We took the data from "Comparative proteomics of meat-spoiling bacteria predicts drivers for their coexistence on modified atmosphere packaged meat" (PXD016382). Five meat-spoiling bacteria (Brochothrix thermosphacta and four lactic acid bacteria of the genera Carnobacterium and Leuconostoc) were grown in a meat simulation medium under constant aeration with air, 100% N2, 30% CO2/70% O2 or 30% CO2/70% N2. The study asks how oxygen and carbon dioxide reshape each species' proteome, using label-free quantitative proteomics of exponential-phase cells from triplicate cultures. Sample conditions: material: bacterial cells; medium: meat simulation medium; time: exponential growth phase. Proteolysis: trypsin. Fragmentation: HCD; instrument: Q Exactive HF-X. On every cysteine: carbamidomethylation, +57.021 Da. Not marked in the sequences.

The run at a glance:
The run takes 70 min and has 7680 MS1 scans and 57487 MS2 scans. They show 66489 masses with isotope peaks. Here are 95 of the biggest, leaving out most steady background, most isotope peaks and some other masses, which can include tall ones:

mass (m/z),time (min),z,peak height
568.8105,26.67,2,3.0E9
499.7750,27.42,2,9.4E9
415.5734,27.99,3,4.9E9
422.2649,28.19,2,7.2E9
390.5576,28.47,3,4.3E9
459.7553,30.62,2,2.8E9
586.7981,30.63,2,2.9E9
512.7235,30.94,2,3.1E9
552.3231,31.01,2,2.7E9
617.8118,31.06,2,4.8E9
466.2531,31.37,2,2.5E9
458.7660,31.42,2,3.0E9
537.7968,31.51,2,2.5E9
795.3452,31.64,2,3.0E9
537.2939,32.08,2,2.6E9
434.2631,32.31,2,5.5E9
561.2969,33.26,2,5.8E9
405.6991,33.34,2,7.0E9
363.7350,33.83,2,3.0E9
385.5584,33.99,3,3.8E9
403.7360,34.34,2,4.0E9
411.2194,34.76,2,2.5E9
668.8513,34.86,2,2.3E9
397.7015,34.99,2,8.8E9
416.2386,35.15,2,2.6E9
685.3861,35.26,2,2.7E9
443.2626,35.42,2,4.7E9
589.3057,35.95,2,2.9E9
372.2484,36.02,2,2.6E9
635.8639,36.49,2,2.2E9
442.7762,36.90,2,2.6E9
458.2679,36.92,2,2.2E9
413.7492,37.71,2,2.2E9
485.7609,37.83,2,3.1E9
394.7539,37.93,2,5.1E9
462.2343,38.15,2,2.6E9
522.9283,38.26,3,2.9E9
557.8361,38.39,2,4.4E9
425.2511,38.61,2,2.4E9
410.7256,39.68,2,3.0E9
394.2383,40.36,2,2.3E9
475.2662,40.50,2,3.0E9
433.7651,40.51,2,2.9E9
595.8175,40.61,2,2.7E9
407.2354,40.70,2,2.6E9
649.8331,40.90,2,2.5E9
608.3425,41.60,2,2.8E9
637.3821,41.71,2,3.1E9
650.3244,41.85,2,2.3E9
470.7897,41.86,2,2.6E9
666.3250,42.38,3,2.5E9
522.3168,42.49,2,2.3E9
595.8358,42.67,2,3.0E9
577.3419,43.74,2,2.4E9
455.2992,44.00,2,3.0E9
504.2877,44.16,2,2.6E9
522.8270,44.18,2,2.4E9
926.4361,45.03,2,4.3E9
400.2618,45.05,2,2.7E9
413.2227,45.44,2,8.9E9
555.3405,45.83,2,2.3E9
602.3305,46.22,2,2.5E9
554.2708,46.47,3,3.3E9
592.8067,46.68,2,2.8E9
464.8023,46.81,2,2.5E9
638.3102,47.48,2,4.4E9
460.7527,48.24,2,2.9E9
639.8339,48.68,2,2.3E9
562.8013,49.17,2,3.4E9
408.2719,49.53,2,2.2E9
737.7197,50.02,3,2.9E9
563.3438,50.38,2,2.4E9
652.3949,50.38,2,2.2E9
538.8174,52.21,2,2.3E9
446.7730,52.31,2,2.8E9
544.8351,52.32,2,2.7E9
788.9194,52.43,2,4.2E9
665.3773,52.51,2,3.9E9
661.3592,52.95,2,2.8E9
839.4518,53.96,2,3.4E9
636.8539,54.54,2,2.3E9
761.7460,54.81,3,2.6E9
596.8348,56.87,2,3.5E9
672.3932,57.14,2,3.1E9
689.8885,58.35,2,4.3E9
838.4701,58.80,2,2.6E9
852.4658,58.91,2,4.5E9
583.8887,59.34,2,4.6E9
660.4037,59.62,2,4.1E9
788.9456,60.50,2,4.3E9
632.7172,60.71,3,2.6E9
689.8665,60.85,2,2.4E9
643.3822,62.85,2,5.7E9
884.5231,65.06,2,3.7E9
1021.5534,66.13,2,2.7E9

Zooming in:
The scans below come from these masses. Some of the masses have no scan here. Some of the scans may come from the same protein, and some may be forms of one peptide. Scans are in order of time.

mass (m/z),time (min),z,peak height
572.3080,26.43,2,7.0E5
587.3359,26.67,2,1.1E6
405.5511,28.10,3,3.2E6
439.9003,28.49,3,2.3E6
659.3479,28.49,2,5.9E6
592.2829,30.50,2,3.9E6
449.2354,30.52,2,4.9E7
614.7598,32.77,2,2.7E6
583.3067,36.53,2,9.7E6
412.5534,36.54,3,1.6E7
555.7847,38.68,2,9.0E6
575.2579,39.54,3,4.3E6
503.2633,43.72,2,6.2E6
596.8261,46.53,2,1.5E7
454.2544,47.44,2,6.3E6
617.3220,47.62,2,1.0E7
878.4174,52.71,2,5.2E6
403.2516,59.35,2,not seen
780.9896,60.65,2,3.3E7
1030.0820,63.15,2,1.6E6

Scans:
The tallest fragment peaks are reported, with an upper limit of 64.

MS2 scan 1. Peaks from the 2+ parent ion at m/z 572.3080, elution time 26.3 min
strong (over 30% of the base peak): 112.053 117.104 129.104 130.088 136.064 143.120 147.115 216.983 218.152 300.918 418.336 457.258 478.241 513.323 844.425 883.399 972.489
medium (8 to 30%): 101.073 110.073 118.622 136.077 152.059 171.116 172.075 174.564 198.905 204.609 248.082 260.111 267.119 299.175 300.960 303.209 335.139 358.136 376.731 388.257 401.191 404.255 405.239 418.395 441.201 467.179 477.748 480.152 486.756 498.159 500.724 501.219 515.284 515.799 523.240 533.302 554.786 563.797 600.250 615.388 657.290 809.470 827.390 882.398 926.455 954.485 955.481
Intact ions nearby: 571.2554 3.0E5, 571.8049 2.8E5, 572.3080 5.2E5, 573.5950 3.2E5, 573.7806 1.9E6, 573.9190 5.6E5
Candidates, best first:
1) NGYGHGAVAVAK, firm
Protein: Alanine racemase (CNY62_09360, A0A1D2LLD6)
Peak assignments: 110.073 [imm H], 129.104 [y1-H2O], 130.088 [y1-NH3], 136.077 [imm Y], 147.115 [y1], 172.075 [b2], 218.152 [y2], 299.175 [int GAVA], 335.139 [b3], 376.731 [y8 2+], 388.257 [y4], 405.239 [y9 2+], 515.284 [y11 2+], 563.797 [precursor-NH3 2+], 615.388 [y7], 657.290 [b7], 809.470 [y9], 827.390 [b9], 926.455 [b10]

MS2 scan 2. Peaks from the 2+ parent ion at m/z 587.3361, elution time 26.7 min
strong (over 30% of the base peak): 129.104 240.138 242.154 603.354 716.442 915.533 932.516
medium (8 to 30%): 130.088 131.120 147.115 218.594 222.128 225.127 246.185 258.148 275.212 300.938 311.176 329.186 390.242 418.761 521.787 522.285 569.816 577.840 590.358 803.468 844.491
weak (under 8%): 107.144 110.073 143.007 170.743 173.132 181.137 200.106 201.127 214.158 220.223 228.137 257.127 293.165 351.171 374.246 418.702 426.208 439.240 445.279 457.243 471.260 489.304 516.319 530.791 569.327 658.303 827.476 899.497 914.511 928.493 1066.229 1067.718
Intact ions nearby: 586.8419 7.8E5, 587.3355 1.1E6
Candidates, best first:
1) LQENVTVDKK, firm
Protein: Cobalt ABC transporter ATP-binding protein (CNY62_07715, A0A1D2LWQ2)
Peak assignments: 129.104 [y1-H2O], 130.088 [y1-NH3], 147.115 [y1], 214.158 [a2], 225.127 [b2-NH3], 242.154 [b2], 275.212 [y2], 390.242 [y3], 489.304 [y4], 521.787 [y9-H2O 2+], 522.285 [y9-NH3 2+], 530.791 [y9 2+], 590.358 [y5], 803.468 [y7], 914.511 [y8-H2O], 932.516 [y8]

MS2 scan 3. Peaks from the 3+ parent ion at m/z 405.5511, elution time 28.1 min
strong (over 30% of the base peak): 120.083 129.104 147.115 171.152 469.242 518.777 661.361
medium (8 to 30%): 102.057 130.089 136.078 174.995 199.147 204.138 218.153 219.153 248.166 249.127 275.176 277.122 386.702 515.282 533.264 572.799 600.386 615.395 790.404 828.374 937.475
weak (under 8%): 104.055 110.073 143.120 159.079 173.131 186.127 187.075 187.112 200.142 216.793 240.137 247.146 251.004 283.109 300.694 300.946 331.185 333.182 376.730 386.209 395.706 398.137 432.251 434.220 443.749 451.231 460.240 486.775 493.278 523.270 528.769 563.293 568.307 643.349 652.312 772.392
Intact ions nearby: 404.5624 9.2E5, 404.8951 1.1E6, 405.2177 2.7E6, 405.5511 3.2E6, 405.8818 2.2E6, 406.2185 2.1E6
Relative to scan 1, the neutral mass is about 71.03 Da heavier. The peaks in common include scan 1's y1, y2, y7, y8 2+ and y11 2+.
Candidates, best first:
1) ANGYGHGAVAVAK, good
Protein: Alanine racemase (CNY62_09360, A0A1D2LLD6)
Peak assignments: 110.073 [imm H], 129.104 [y1-H2O], 130.089 [y1-NH3], 136.078 [imm Y], 147.115 [y1], 200.142 [y2-H2O], 218.153 [y2], 376.730 [y8 2+], 486.775 [y10 2+], 515.282 [y11 2+], 615.395 [y7]
Probable second peptide in the scan: AAHTAAEMVDAK, charge 3, m/z 405.54; its peaks: 333.182 [y3], 432.251 [y4], 523.270 [b6], 563.293 [y5], 652.312 [b7]

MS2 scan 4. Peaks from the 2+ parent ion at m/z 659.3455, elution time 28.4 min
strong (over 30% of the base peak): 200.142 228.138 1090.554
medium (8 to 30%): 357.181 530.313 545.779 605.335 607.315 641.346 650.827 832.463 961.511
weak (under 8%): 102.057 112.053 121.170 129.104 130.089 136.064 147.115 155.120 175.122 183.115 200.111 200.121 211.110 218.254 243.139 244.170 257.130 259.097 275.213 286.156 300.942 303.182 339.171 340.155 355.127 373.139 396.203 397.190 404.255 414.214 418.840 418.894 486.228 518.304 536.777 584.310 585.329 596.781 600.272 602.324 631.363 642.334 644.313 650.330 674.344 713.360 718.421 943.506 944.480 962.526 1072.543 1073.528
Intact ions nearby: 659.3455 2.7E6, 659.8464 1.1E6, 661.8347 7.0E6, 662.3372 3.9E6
Candidates, best first:
1) NIEENISNEKK, firm
Protein: Alanine racemase (CNY62_09360, A0A1D2LLD6)
Peak assignments: 102.057 [imm E], 129.104 [y1-H2O], 130.089 [y1-NH3], 147.115 [y1], 200.142 [a2], 211.110 [b2-NH3], 228.138 [b2], 243.139 [int IE], 259.097 [int EE], 275.213 [y2], 339.171 [b3-H2O], 340.155 [b3-NH3], 357.181 [b3], 373.139 [int EEN], 404.255 [y3], 486.228 [b4], 518.304 [y4], 536.777 [y9-H2O 2+], 545.779 [y9 2+], 600.272 [b5], 602.324 [y10 2+], 605.335 [y5], 650.827 [precursor-NH3 2+], 713.360 [b6], 718.421 [y6], 832.463 [y7], 943.506 [y8-H2O], 944.480 [y8-NH3], 961.511 [y8], 1072.543 [y9-H2O], 1073.528 [y9-NH3], 1090.554 [y9]

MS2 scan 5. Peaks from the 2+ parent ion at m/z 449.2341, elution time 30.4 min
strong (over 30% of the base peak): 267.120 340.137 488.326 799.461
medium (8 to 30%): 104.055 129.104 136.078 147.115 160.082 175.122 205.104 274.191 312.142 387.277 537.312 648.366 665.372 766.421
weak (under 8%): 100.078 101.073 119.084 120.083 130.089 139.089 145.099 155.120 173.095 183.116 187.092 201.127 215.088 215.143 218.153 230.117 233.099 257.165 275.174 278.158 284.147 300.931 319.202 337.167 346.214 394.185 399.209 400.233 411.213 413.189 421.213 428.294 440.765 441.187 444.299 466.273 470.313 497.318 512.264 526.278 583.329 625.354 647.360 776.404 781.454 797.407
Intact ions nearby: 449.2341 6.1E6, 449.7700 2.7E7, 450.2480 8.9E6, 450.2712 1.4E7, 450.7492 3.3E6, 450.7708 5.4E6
Candidates, best first:
1) MTQAFTAK, firm
Protein: L-proline betaine and betonicine ABC transporter (Permease) (opuAB, A0A2X0RKQ5)
Peak assignments: 101.073 [imm Q], 104.055 [imm M], 120.083 [imm F], 129.104 [y1-H2O], 130.089 [y1-NH3], 147.115 [y1], 201.127 [y2-NH3], 205.104 [a2], 215.088 [b2-H2O], 218.153 [y2], 233.099 [b2], 319.202 [y3], 466.273 [y4], 537.312 [y5], 647.360 [y6-H2O], 665.372 [y6], 766.421 [y7]

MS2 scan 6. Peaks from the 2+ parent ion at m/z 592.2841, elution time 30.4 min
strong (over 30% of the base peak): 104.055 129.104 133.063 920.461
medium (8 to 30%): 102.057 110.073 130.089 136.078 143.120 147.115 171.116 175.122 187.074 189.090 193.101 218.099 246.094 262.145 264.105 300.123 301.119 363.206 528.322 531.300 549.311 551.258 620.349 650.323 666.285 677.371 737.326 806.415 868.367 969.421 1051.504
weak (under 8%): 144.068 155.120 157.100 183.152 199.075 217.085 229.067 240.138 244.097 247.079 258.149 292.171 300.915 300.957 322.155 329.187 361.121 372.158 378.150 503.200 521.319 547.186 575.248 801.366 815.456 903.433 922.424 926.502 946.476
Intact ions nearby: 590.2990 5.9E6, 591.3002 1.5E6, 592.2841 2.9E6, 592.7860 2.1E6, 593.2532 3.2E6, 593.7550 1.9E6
Candidates, best first:
1) KYASVAGENMN, firm
Protein: Cytochrome bb' ubiquinol oxidase (Subunit I) (cydA, A0A1D2KF79)
Peak assignments: 102.057 [imm E], 104.055 [imm M], 133.063 [y1], 136.078 [imm Y], 143.120 [int VA-CO], 171.116 [int VA], 187.074 [int GE], 240.138 [int ASV-H2O], 244.097 [int EN], 246.094 [y2-H2O], 247.079 [y2-NH3], 258.149 [int ASV], 264.105 [y2], 292.171 [b2], 301.119 [int GEN], 329.187 [int ASVA], 361.121 [y3-NH3], 363.206 [b3], 372.158 [int AGEN], 378.150 [y3], 521.319 [a5], 531.300 [b5-H2O], 547.186 [y5-NH3], 549.311 [b5], 620.349 [b6], 677.371 [b7], 806.415 [b8], 903.433 [b9-NH3], 920.461 [b9], 1051.504 [b10]

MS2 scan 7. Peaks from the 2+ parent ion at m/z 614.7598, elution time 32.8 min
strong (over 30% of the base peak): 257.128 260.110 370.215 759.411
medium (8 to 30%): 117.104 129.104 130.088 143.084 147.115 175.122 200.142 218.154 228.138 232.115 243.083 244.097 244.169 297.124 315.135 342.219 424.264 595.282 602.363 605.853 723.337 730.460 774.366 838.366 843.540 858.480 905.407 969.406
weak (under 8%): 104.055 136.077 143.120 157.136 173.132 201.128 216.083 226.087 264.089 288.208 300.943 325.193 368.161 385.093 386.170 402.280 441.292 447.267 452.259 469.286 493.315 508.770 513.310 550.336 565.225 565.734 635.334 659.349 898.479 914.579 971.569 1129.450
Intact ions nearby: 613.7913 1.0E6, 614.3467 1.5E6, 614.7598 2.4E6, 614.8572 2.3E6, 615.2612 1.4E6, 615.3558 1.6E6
Candidates, best first:
1) VCMDQCM[+15.9949]IR, firm
Protein: Alanine racemase (CNY62_09360, A0A1D2LLD6)
Peak assignments: 104.055 [imm M], 175.122 [y1], 232.115 [a2], 260.110 [b2], 288.208 [y2], 565.225 [y8 2+], 595.282 [y4], 723.337 [y5], 774.366 [y6-CH4SO], 838.366 [y6], 905.407 [y7-CH4SO], 969.406 [y7], 1129.450 [y8]
Probable second peptide in the scan: ENAALKAEAIAK, charge 2, m/z 614.86; its peaks: 147.115 [y1], 218.154 [y2], 244.097 [b2], 315.135 [b3], 386.170 [b4], 402.280 [y4], 602.363 [y6], 730.460 [y7], 843.540 [y8], 898.479 [b9], 914.579 [y9]

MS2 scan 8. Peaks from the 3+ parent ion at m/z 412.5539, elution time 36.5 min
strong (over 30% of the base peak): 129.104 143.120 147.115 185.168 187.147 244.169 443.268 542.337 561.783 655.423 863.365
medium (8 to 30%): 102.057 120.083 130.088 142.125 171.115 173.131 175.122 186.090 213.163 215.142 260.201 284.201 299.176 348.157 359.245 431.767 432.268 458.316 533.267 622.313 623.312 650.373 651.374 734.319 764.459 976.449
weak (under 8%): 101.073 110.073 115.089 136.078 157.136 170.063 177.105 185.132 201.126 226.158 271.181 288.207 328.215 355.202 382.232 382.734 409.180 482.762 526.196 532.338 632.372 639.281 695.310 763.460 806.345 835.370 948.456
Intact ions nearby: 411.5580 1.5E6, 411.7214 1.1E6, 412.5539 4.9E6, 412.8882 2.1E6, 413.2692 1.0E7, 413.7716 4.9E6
Candidates, best first:
1) IGFRDEEEIK, good
Protein: Alanine racemase (CNY62_09360, A0A1D2LLD6)
Peak assignments: 102.057 [imm E], 120.083 [imm F], 129.104 [y1-H2O], 130.088 [y1-NH3], 143.120 [a2], 147.115 [y1], 171.115 [b2], 260.201 [y2], 533.267 [y8 2+], 561.783 [y9 2+], 948.456 [a8], 976.449 [b8]

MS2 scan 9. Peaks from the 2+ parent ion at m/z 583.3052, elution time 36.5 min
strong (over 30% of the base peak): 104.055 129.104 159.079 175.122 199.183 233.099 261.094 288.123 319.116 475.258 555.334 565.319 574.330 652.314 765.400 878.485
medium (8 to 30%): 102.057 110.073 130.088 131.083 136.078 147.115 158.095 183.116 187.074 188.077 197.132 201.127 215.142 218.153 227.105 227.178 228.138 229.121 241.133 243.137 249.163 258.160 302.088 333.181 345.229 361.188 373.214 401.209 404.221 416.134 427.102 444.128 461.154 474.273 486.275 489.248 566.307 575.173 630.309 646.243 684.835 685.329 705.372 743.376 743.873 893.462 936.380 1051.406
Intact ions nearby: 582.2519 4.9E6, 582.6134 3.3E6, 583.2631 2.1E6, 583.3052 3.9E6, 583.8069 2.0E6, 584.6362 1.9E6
Candidates, best first:
1) TGEILYQGER, firm
Protein: Cobalt ABC transporter ATP-binding protein (CNY62_07715, A0A1D2LWQ2)
Peak assignments: 102.057 [imm E], 131.083 [a2], 136.078 [imm Y], 158.095 [y1-NH3], 159.079 [b2], 175.122 [y1], 288.123 [b3], 361.188 [y3], 373.214 [a4], 401.209 [b4], 489.248 [y4], 652.314 [y5], 765.400 [y6], 878.485 [y7]

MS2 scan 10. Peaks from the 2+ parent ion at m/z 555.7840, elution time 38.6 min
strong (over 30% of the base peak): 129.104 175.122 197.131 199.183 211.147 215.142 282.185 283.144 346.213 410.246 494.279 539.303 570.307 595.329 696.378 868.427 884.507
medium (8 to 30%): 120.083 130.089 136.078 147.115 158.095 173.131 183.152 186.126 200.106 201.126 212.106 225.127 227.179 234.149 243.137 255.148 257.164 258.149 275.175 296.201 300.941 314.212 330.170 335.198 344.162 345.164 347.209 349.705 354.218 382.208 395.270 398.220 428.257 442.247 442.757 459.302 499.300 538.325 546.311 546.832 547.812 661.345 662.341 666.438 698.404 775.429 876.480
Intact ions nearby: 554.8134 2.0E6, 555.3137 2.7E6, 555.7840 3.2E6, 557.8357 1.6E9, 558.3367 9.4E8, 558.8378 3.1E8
Candidates, best first:
1) ELGDTTFATR, firm
Protein: Bifunctional purine biosynthesis protein PurH (purH, A0A1D2KN07)
Peak assignments: 120.083 [imm F], 158.095 [y1-NH3], 175.122 [y1], 215.142 [a2], 225.127 [b2-H2O], 243.137 [b2], 347.209 [y3], 494.279 [y4], 595.329 [y5], 696.378 [y6], 868.427 [y8]

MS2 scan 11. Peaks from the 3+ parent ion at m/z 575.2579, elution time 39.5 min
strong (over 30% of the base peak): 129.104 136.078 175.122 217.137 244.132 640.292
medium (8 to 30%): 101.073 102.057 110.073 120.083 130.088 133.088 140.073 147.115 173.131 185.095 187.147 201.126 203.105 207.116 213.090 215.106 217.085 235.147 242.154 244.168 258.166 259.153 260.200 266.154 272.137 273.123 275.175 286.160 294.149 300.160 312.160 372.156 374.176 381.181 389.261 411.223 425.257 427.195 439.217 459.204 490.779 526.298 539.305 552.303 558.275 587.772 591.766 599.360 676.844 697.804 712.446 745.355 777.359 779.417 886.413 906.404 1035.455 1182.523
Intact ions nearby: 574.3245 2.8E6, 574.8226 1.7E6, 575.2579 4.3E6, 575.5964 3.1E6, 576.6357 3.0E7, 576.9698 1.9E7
Candidates, best first:
1) ETVDPFEEGGYKHES, good
Protein: Cytochrome bb' ubiquinol oxidase (Subunit I) (cydA, A0A1D2KF79)
Peak assignments: 102.057 [a1], 110.073 [imm H], 120.083 [imm F], 136.078 [imm Y], 203.105 [a2], 213.090 [b2-H2O], 217.085 [y2-H2O], 312.160 [b3-H2O], 372.156 [y3], 374.176 [int PFE], 427.195 [b4-H2O], 558.275 [int YKHE], 591.766 [y10 2+], 640.292 [y11 2+], 697.804 [y12 2+], 745.355 [b13 2+], 777.359 [y7], 906.404 [y8], 1035.455 [y9], 1182.523 [y10]

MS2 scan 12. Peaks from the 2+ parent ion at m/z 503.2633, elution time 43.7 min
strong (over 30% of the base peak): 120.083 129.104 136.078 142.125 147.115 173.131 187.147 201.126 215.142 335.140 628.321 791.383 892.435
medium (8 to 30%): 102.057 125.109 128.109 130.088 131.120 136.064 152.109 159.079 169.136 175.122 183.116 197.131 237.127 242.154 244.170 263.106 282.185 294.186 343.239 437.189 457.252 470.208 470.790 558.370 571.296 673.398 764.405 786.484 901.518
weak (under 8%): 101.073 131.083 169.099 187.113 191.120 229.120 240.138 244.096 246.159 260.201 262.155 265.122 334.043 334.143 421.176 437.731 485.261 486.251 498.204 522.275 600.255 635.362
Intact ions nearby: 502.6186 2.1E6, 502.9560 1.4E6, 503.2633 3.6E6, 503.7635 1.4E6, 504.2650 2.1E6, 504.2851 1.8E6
Candidates, best first:
1) LTYGNYFK, firm
Protein: Dithiol-disulfide isomerase (BTBSAS_90032, A0A2X0R2K8)
Peak assignments: 120.083 [imm F], 129.104 [y1-H2O], 130.088 [y1-NH3], 136.078 [imm Y], 147.115 [y1], 187.147 [a2], 197.131 [b2-H2O], 215.142 [b2], 237.127 [int TY-CO], 265.122 [int TY], 294.186 [y2], 335.140 [int YGN], 457.252 [y3], 498.204 [int YGNY], 571.296 [y4], 628.321 [y5], 791.383 [y6], 892.435 [y7]

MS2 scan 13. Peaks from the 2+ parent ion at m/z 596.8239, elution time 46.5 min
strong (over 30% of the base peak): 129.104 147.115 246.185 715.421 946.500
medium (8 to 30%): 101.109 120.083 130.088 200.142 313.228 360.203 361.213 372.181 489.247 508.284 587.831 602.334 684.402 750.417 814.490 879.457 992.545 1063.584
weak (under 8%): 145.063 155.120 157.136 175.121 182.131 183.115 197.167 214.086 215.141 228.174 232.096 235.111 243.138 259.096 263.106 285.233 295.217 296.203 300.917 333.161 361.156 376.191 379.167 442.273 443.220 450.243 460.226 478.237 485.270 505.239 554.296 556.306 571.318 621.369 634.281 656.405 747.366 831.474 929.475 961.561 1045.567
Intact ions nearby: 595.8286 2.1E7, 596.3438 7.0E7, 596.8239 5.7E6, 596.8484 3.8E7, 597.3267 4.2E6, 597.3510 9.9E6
Candidates, best first:
1) SGSFVLIEGQR, good
Protein: Alanine racemase (CNY62_09360, A0A1D2LLD6)
Peak assignments: 120.083 [imm F], 145.063 [b2], 175.121 [y1], 214.086 [b3-H2O], 232.096 [b3], 360.203 [y3], 361.156 [b4-H2O], 379.167 [b4], 450.243 [a5], 460.226 [b5-H2O], 478.237 [b5], 489.247 [y4], 602.334 [y5], 715.421 [y6], 814.490 [y7], 961.561 [y8]
Probable second peptide in the scan: KAIEEIFDVK, charge 2, m/z 596.34; its peaks: 147.115 [y1], 200.142 [b2], 246.185 [y2], 313.228 [b3], 361.213 [y3], 442.273 [b4], 508.284 [y4], 571.318 [b5], 621.369 [y5], 684.402 [b6], 750.417 [y6], 831.474 [b7], 879.457 [y7], 946.500 [b8], 992.545 [y8], 1045.567 [b9], 1063.584 [y9]

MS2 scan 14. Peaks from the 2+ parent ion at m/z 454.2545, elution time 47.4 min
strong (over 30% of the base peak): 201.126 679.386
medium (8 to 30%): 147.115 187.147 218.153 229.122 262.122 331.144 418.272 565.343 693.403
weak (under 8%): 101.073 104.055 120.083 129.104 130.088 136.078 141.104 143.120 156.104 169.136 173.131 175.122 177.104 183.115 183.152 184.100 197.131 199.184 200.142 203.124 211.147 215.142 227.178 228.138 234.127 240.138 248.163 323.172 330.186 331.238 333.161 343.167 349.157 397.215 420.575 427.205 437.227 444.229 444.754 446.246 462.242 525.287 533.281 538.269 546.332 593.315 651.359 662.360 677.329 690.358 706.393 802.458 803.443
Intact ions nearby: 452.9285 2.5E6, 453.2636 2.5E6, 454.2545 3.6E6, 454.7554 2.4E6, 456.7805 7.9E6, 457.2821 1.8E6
Candidates, best first:
1) DLNFSIAK, firm
Protein: Cobalt ABC transporter ATP-binding protein (CNY62_07715, A0A1D2LWQ2)
Peak assignments: 120.083 [imm F], 129.104 [y1-H2O], 130.088 [y1-NH3], 147.115 [y1], 200.142 [y2-H2O], 201.126 [a2], 218.153 [y2], 228.138 [int LN], 229.122 [b2], 234.127 [int NF-CO], 262.122 [int NF], 331.144 [int NFS-H2O], 331.238 [y3], 343.167 [b3], 349.157 [int NFS], 418.272 [y4], 462.242 [int LNFS], 565.343 [y5], 662.360 [y6-NH3], 679.386 [y6], 690.358 [b6]

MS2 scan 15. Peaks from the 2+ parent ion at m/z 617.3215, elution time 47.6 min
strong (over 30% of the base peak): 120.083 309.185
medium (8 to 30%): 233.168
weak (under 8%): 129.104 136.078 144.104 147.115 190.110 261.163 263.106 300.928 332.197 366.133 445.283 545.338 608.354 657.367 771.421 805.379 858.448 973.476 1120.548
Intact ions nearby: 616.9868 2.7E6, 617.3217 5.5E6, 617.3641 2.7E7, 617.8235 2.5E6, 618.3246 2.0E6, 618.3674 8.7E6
Candidates, best first:
1) LFDSYYIGQK, firm
Protein: Dithiol-disulfide isomerase (BTBSAS_90032, A0A2X0R2K8)
Peak assignments: 120.083 [imm F], 129.104 [y1-H2O], 136.078 [imm Y], 147.115 [y1], 233.168 [a2], 261.163 [b2], 332.197 [y3], 366.133 [int DSY], 445.283 [y4], 608.354 [y5], 771.421 [y6], 858.448 [y7], 973.476 [y8], 1120.548 [y9]

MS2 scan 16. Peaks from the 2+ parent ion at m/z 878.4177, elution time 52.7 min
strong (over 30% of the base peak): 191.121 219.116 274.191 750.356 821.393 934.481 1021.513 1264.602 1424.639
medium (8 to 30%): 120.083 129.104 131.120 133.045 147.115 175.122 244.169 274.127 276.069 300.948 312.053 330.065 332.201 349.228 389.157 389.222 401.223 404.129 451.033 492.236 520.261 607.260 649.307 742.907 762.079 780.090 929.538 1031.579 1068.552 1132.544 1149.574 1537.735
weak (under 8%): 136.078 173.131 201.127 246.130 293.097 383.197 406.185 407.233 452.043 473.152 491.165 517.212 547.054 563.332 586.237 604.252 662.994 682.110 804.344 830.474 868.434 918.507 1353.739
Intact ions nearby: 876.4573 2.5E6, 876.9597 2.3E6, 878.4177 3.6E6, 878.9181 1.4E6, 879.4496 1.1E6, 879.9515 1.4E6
Candidates, best first:
1) AFLCDQSIATEMDVR, firm
Protein: Dithiol-disulfide isomerase (BTBSAS_90032, A0A2X0R2K8)
Peak assignments: 120.083 [imm F], 133.045 [imm C(cam)], 173.131 [int SI-CO], 175.122 [y1], 191.121 [a2], 201.127 [int SI], 219.116 [b2], 246.130 [int LC-CO], 274.127 [int LC], 274.191 [y2], 276.069 [int CD], 332.201 [b3], 389.157 [int LCD], 389.222 [y3], 404.129 [int CDQ], 491.165 [int CDQS], 492.236 [b4], 517.212 [int LCDQ], 520.261 [y4], 607.260 [b5], 649.307 [y5], 750.356 [y6], 804.344 [b7-H2O], 821.393 [y7], 934.481 [y8], 1021.513 [y9], 1132.544 [y10-NH3], 1149.574 [y10], 1264.602 [y11], 1424.639 [y12]

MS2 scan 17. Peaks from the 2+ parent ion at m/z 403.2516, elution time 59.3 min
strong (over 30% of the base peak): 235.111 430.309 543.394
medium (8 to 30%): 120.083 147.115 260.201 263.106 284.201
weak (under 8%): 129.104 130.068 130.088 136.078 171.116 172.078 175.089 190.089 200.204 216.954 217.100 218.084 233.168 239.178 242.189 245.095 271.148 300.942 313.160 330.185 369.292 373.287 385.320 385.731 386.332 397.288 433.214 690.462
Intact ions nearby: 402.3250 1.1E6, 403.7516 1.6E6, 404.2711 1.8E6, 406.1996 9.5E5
Candidates, best first:
1) DFLGLLK, firm
Protein: Cobalt ABC transporter ATP-binding protein (CNY62_07715, A0A1D2LWQ2)
Peak assignments: 120.083 [imm F], 129.104 [y1-H2O], 130.088 [y1-NH3], 147.115 [y1], 171.116 [int LG], 235.111 [a2], 242.189 [y2-H2O], 245.095 [b2-H2O], 260.201 [y2], 263.106 [b2], 284.201 [int LGL], 373.287 [y3], 397.288 [int LGLL], 430.309 [y4], 433.214 [b4], 543.394 [y5], 690.462 [y6]

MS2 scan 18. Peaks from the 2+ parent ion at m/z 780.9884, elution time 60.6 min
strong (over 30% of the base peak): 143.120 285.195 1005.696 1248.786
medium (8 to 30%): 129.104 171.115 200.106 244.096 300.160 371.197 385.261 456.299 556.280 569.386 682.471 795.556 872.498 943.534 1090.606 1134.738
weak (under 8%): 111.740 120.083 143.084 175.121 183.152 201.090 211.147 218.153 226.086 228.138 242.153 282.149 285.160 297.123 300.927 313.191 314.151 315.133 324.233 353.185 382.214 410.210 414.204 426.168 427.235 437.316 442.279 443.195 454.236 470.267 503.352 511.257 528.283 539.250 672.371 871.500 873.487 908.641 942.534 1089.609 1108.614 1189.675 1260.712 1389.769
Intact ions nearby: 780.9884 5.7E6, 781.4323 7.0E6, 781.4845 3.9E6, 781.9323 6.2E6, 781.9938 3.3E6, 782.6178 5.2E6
Candidates, best first:
1) AAGINEPIIILAPIR, firm
Protein: Alanine racemase (CNY62_09360, A0A1D2LLD6)
Peak assignments: 143.084 [b2], 143.120 [int GI-CO], 171.115 [int GI], 175.121 [y1], 183.152 [int PI-CO], 200.106 [b3], 211.147 [int PI], 226.086 [int NE-H2O], 228.138 [int IN], 242.153 [int AGI], 244.096 [int NE], 285.160 [int GIN], 285.195 [a4], 313.191 [b4], 324.233 [int PII], 385.261 [y3], 410.210 [b5-NH3], 414.204 [int GINE], 427.235 [b5], 437.316 [int PIII], 454.236 [int INEP], 456.299 [y4], 503.352 [y9 2+], 528.283 [a6], 539.250 [b6-NH3], 556.280 [b6], 569.386 [y5], 682.471 [y6], 795.556 [y7], 908.641 [y8], 1005.696 [y9], 1134.738 [y10], 1248.786 [y11]

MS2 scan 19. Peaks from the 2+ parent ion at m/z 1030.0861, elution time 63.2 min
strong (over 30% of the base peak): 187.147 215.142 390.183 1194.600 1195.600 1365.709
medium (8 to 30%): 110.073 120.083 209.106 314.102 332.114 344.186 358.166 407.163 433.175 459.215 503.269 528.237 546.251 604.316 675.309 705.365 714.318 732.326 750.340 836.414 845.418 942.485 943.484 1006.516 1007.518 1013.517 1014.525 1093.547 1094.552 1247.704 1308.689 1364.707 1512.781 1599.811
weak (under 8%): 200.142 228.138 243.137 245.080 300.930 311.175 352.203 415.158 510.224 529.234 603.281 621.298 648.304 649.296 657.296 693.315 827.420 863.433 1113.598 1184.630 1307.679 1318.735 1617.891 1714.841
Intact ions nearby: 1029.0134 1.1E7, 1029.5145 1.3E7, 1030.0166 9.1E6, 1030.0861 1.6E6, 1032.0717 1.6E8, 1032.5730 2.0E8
Candidates, best first: unidentified

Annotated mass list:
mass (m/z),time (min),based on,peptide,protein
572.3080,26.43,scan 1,NGYGHGAVAVAK,Alanine racemase (A0A1D2LLD6)
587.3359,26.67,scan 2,LQENVTVDKK,Cobalt ABC transporter ATP-binding protein (A0A1D2LWQ2)
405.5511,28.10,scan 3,ANGYGHGAVAVAK,Alanine racemase (A0A1D2LLD6)
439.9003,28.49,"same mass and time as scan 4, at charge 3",NIEENISNEKK,Alanine racemase (A0A1D2LLD6)
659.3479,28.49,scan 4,NIEENISNEKK,Alanine racemase (A0A1D2LLD6)
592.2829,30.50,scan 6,KYASVAGENMN,cydA
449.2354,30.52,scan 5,MTQAFTAK,opuAB
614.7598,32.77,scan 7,VCMDQCM[+15.9949]IR,Alanine racemase (A0A1D2LLD6)
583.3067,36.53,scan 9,TGEILYQGER,Cobalt ABC transporter ATP-binding protein (A0A1D2LWQ2)
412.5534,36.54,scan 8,IGFRDEEEIK,Alanine racemase (A0A1D2LLD6)
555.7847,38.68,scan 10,ELGDTTFATR,purH
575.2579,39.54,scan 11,ETVDPFEEGGYKHES,cydA
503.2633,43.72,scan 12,LTYGNYFK,Dithiol-disulfide isomerase (A0A2X0R2K8)
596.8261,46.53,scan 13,SGSFVLIEGQR,Alanine racemase (A0A1D2LLD6)
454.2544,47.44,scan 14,DLNFSIAK,Cobalt ABC transporter ATP-binding protein (A0A1D2LWQ2)
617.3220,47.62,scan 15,LFDSYYIGQK,Dithiol-disulfide isomerase (A0A2X0R2K8)
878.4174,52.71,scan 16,AFLCDQSIATEMDVR,Dithiol-disulfide isomerase (A0A2X0R2K8)
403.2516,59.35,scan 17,DFLGLLK,Cobalt ABC transporter ATP-binding protein (A0A1D2LWQ2)
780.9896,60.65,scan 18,AAGINEPIIILAPIR,Alanine racemase (A0A1D2LLD6)
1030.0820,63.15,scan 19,unknown,-

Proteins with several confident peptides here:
- Scans 1, 3, 4, 7, 8, 13 and 18: 7 peptides of Alanine racemase (CNY62_09360, A0A1D2LLD6). These scans cover residues 17-27, 41-53, 76-90, 138-147, 295-305 and 312-320 of its 371 residues.
- Scans 2, 9, 14 and 17: 4 peptides of Cobalt ABC transporter ATP-binding protein (CNY62_07715, A0A1D2LWQ2). These scans cover residues 63-72, 180-186, 273-282 and 312-319 of its 551 residues.
- Scans 6 and 11: 2 peptides of Cytochrome bb' ubiquinol oxidase (Subunit I) (cydA, A0A1D2KF79). These scans cover residues 314-324 and 458-472 of its 472 residues.
- Scans 12, 15 and 16: 3 peptides of Dithiol-disulfide isomerase (BTBSAS_90032, A0A2X0R2K8). These scans cover residues 44-51, 95-104 and 138-152 of its 260 residues.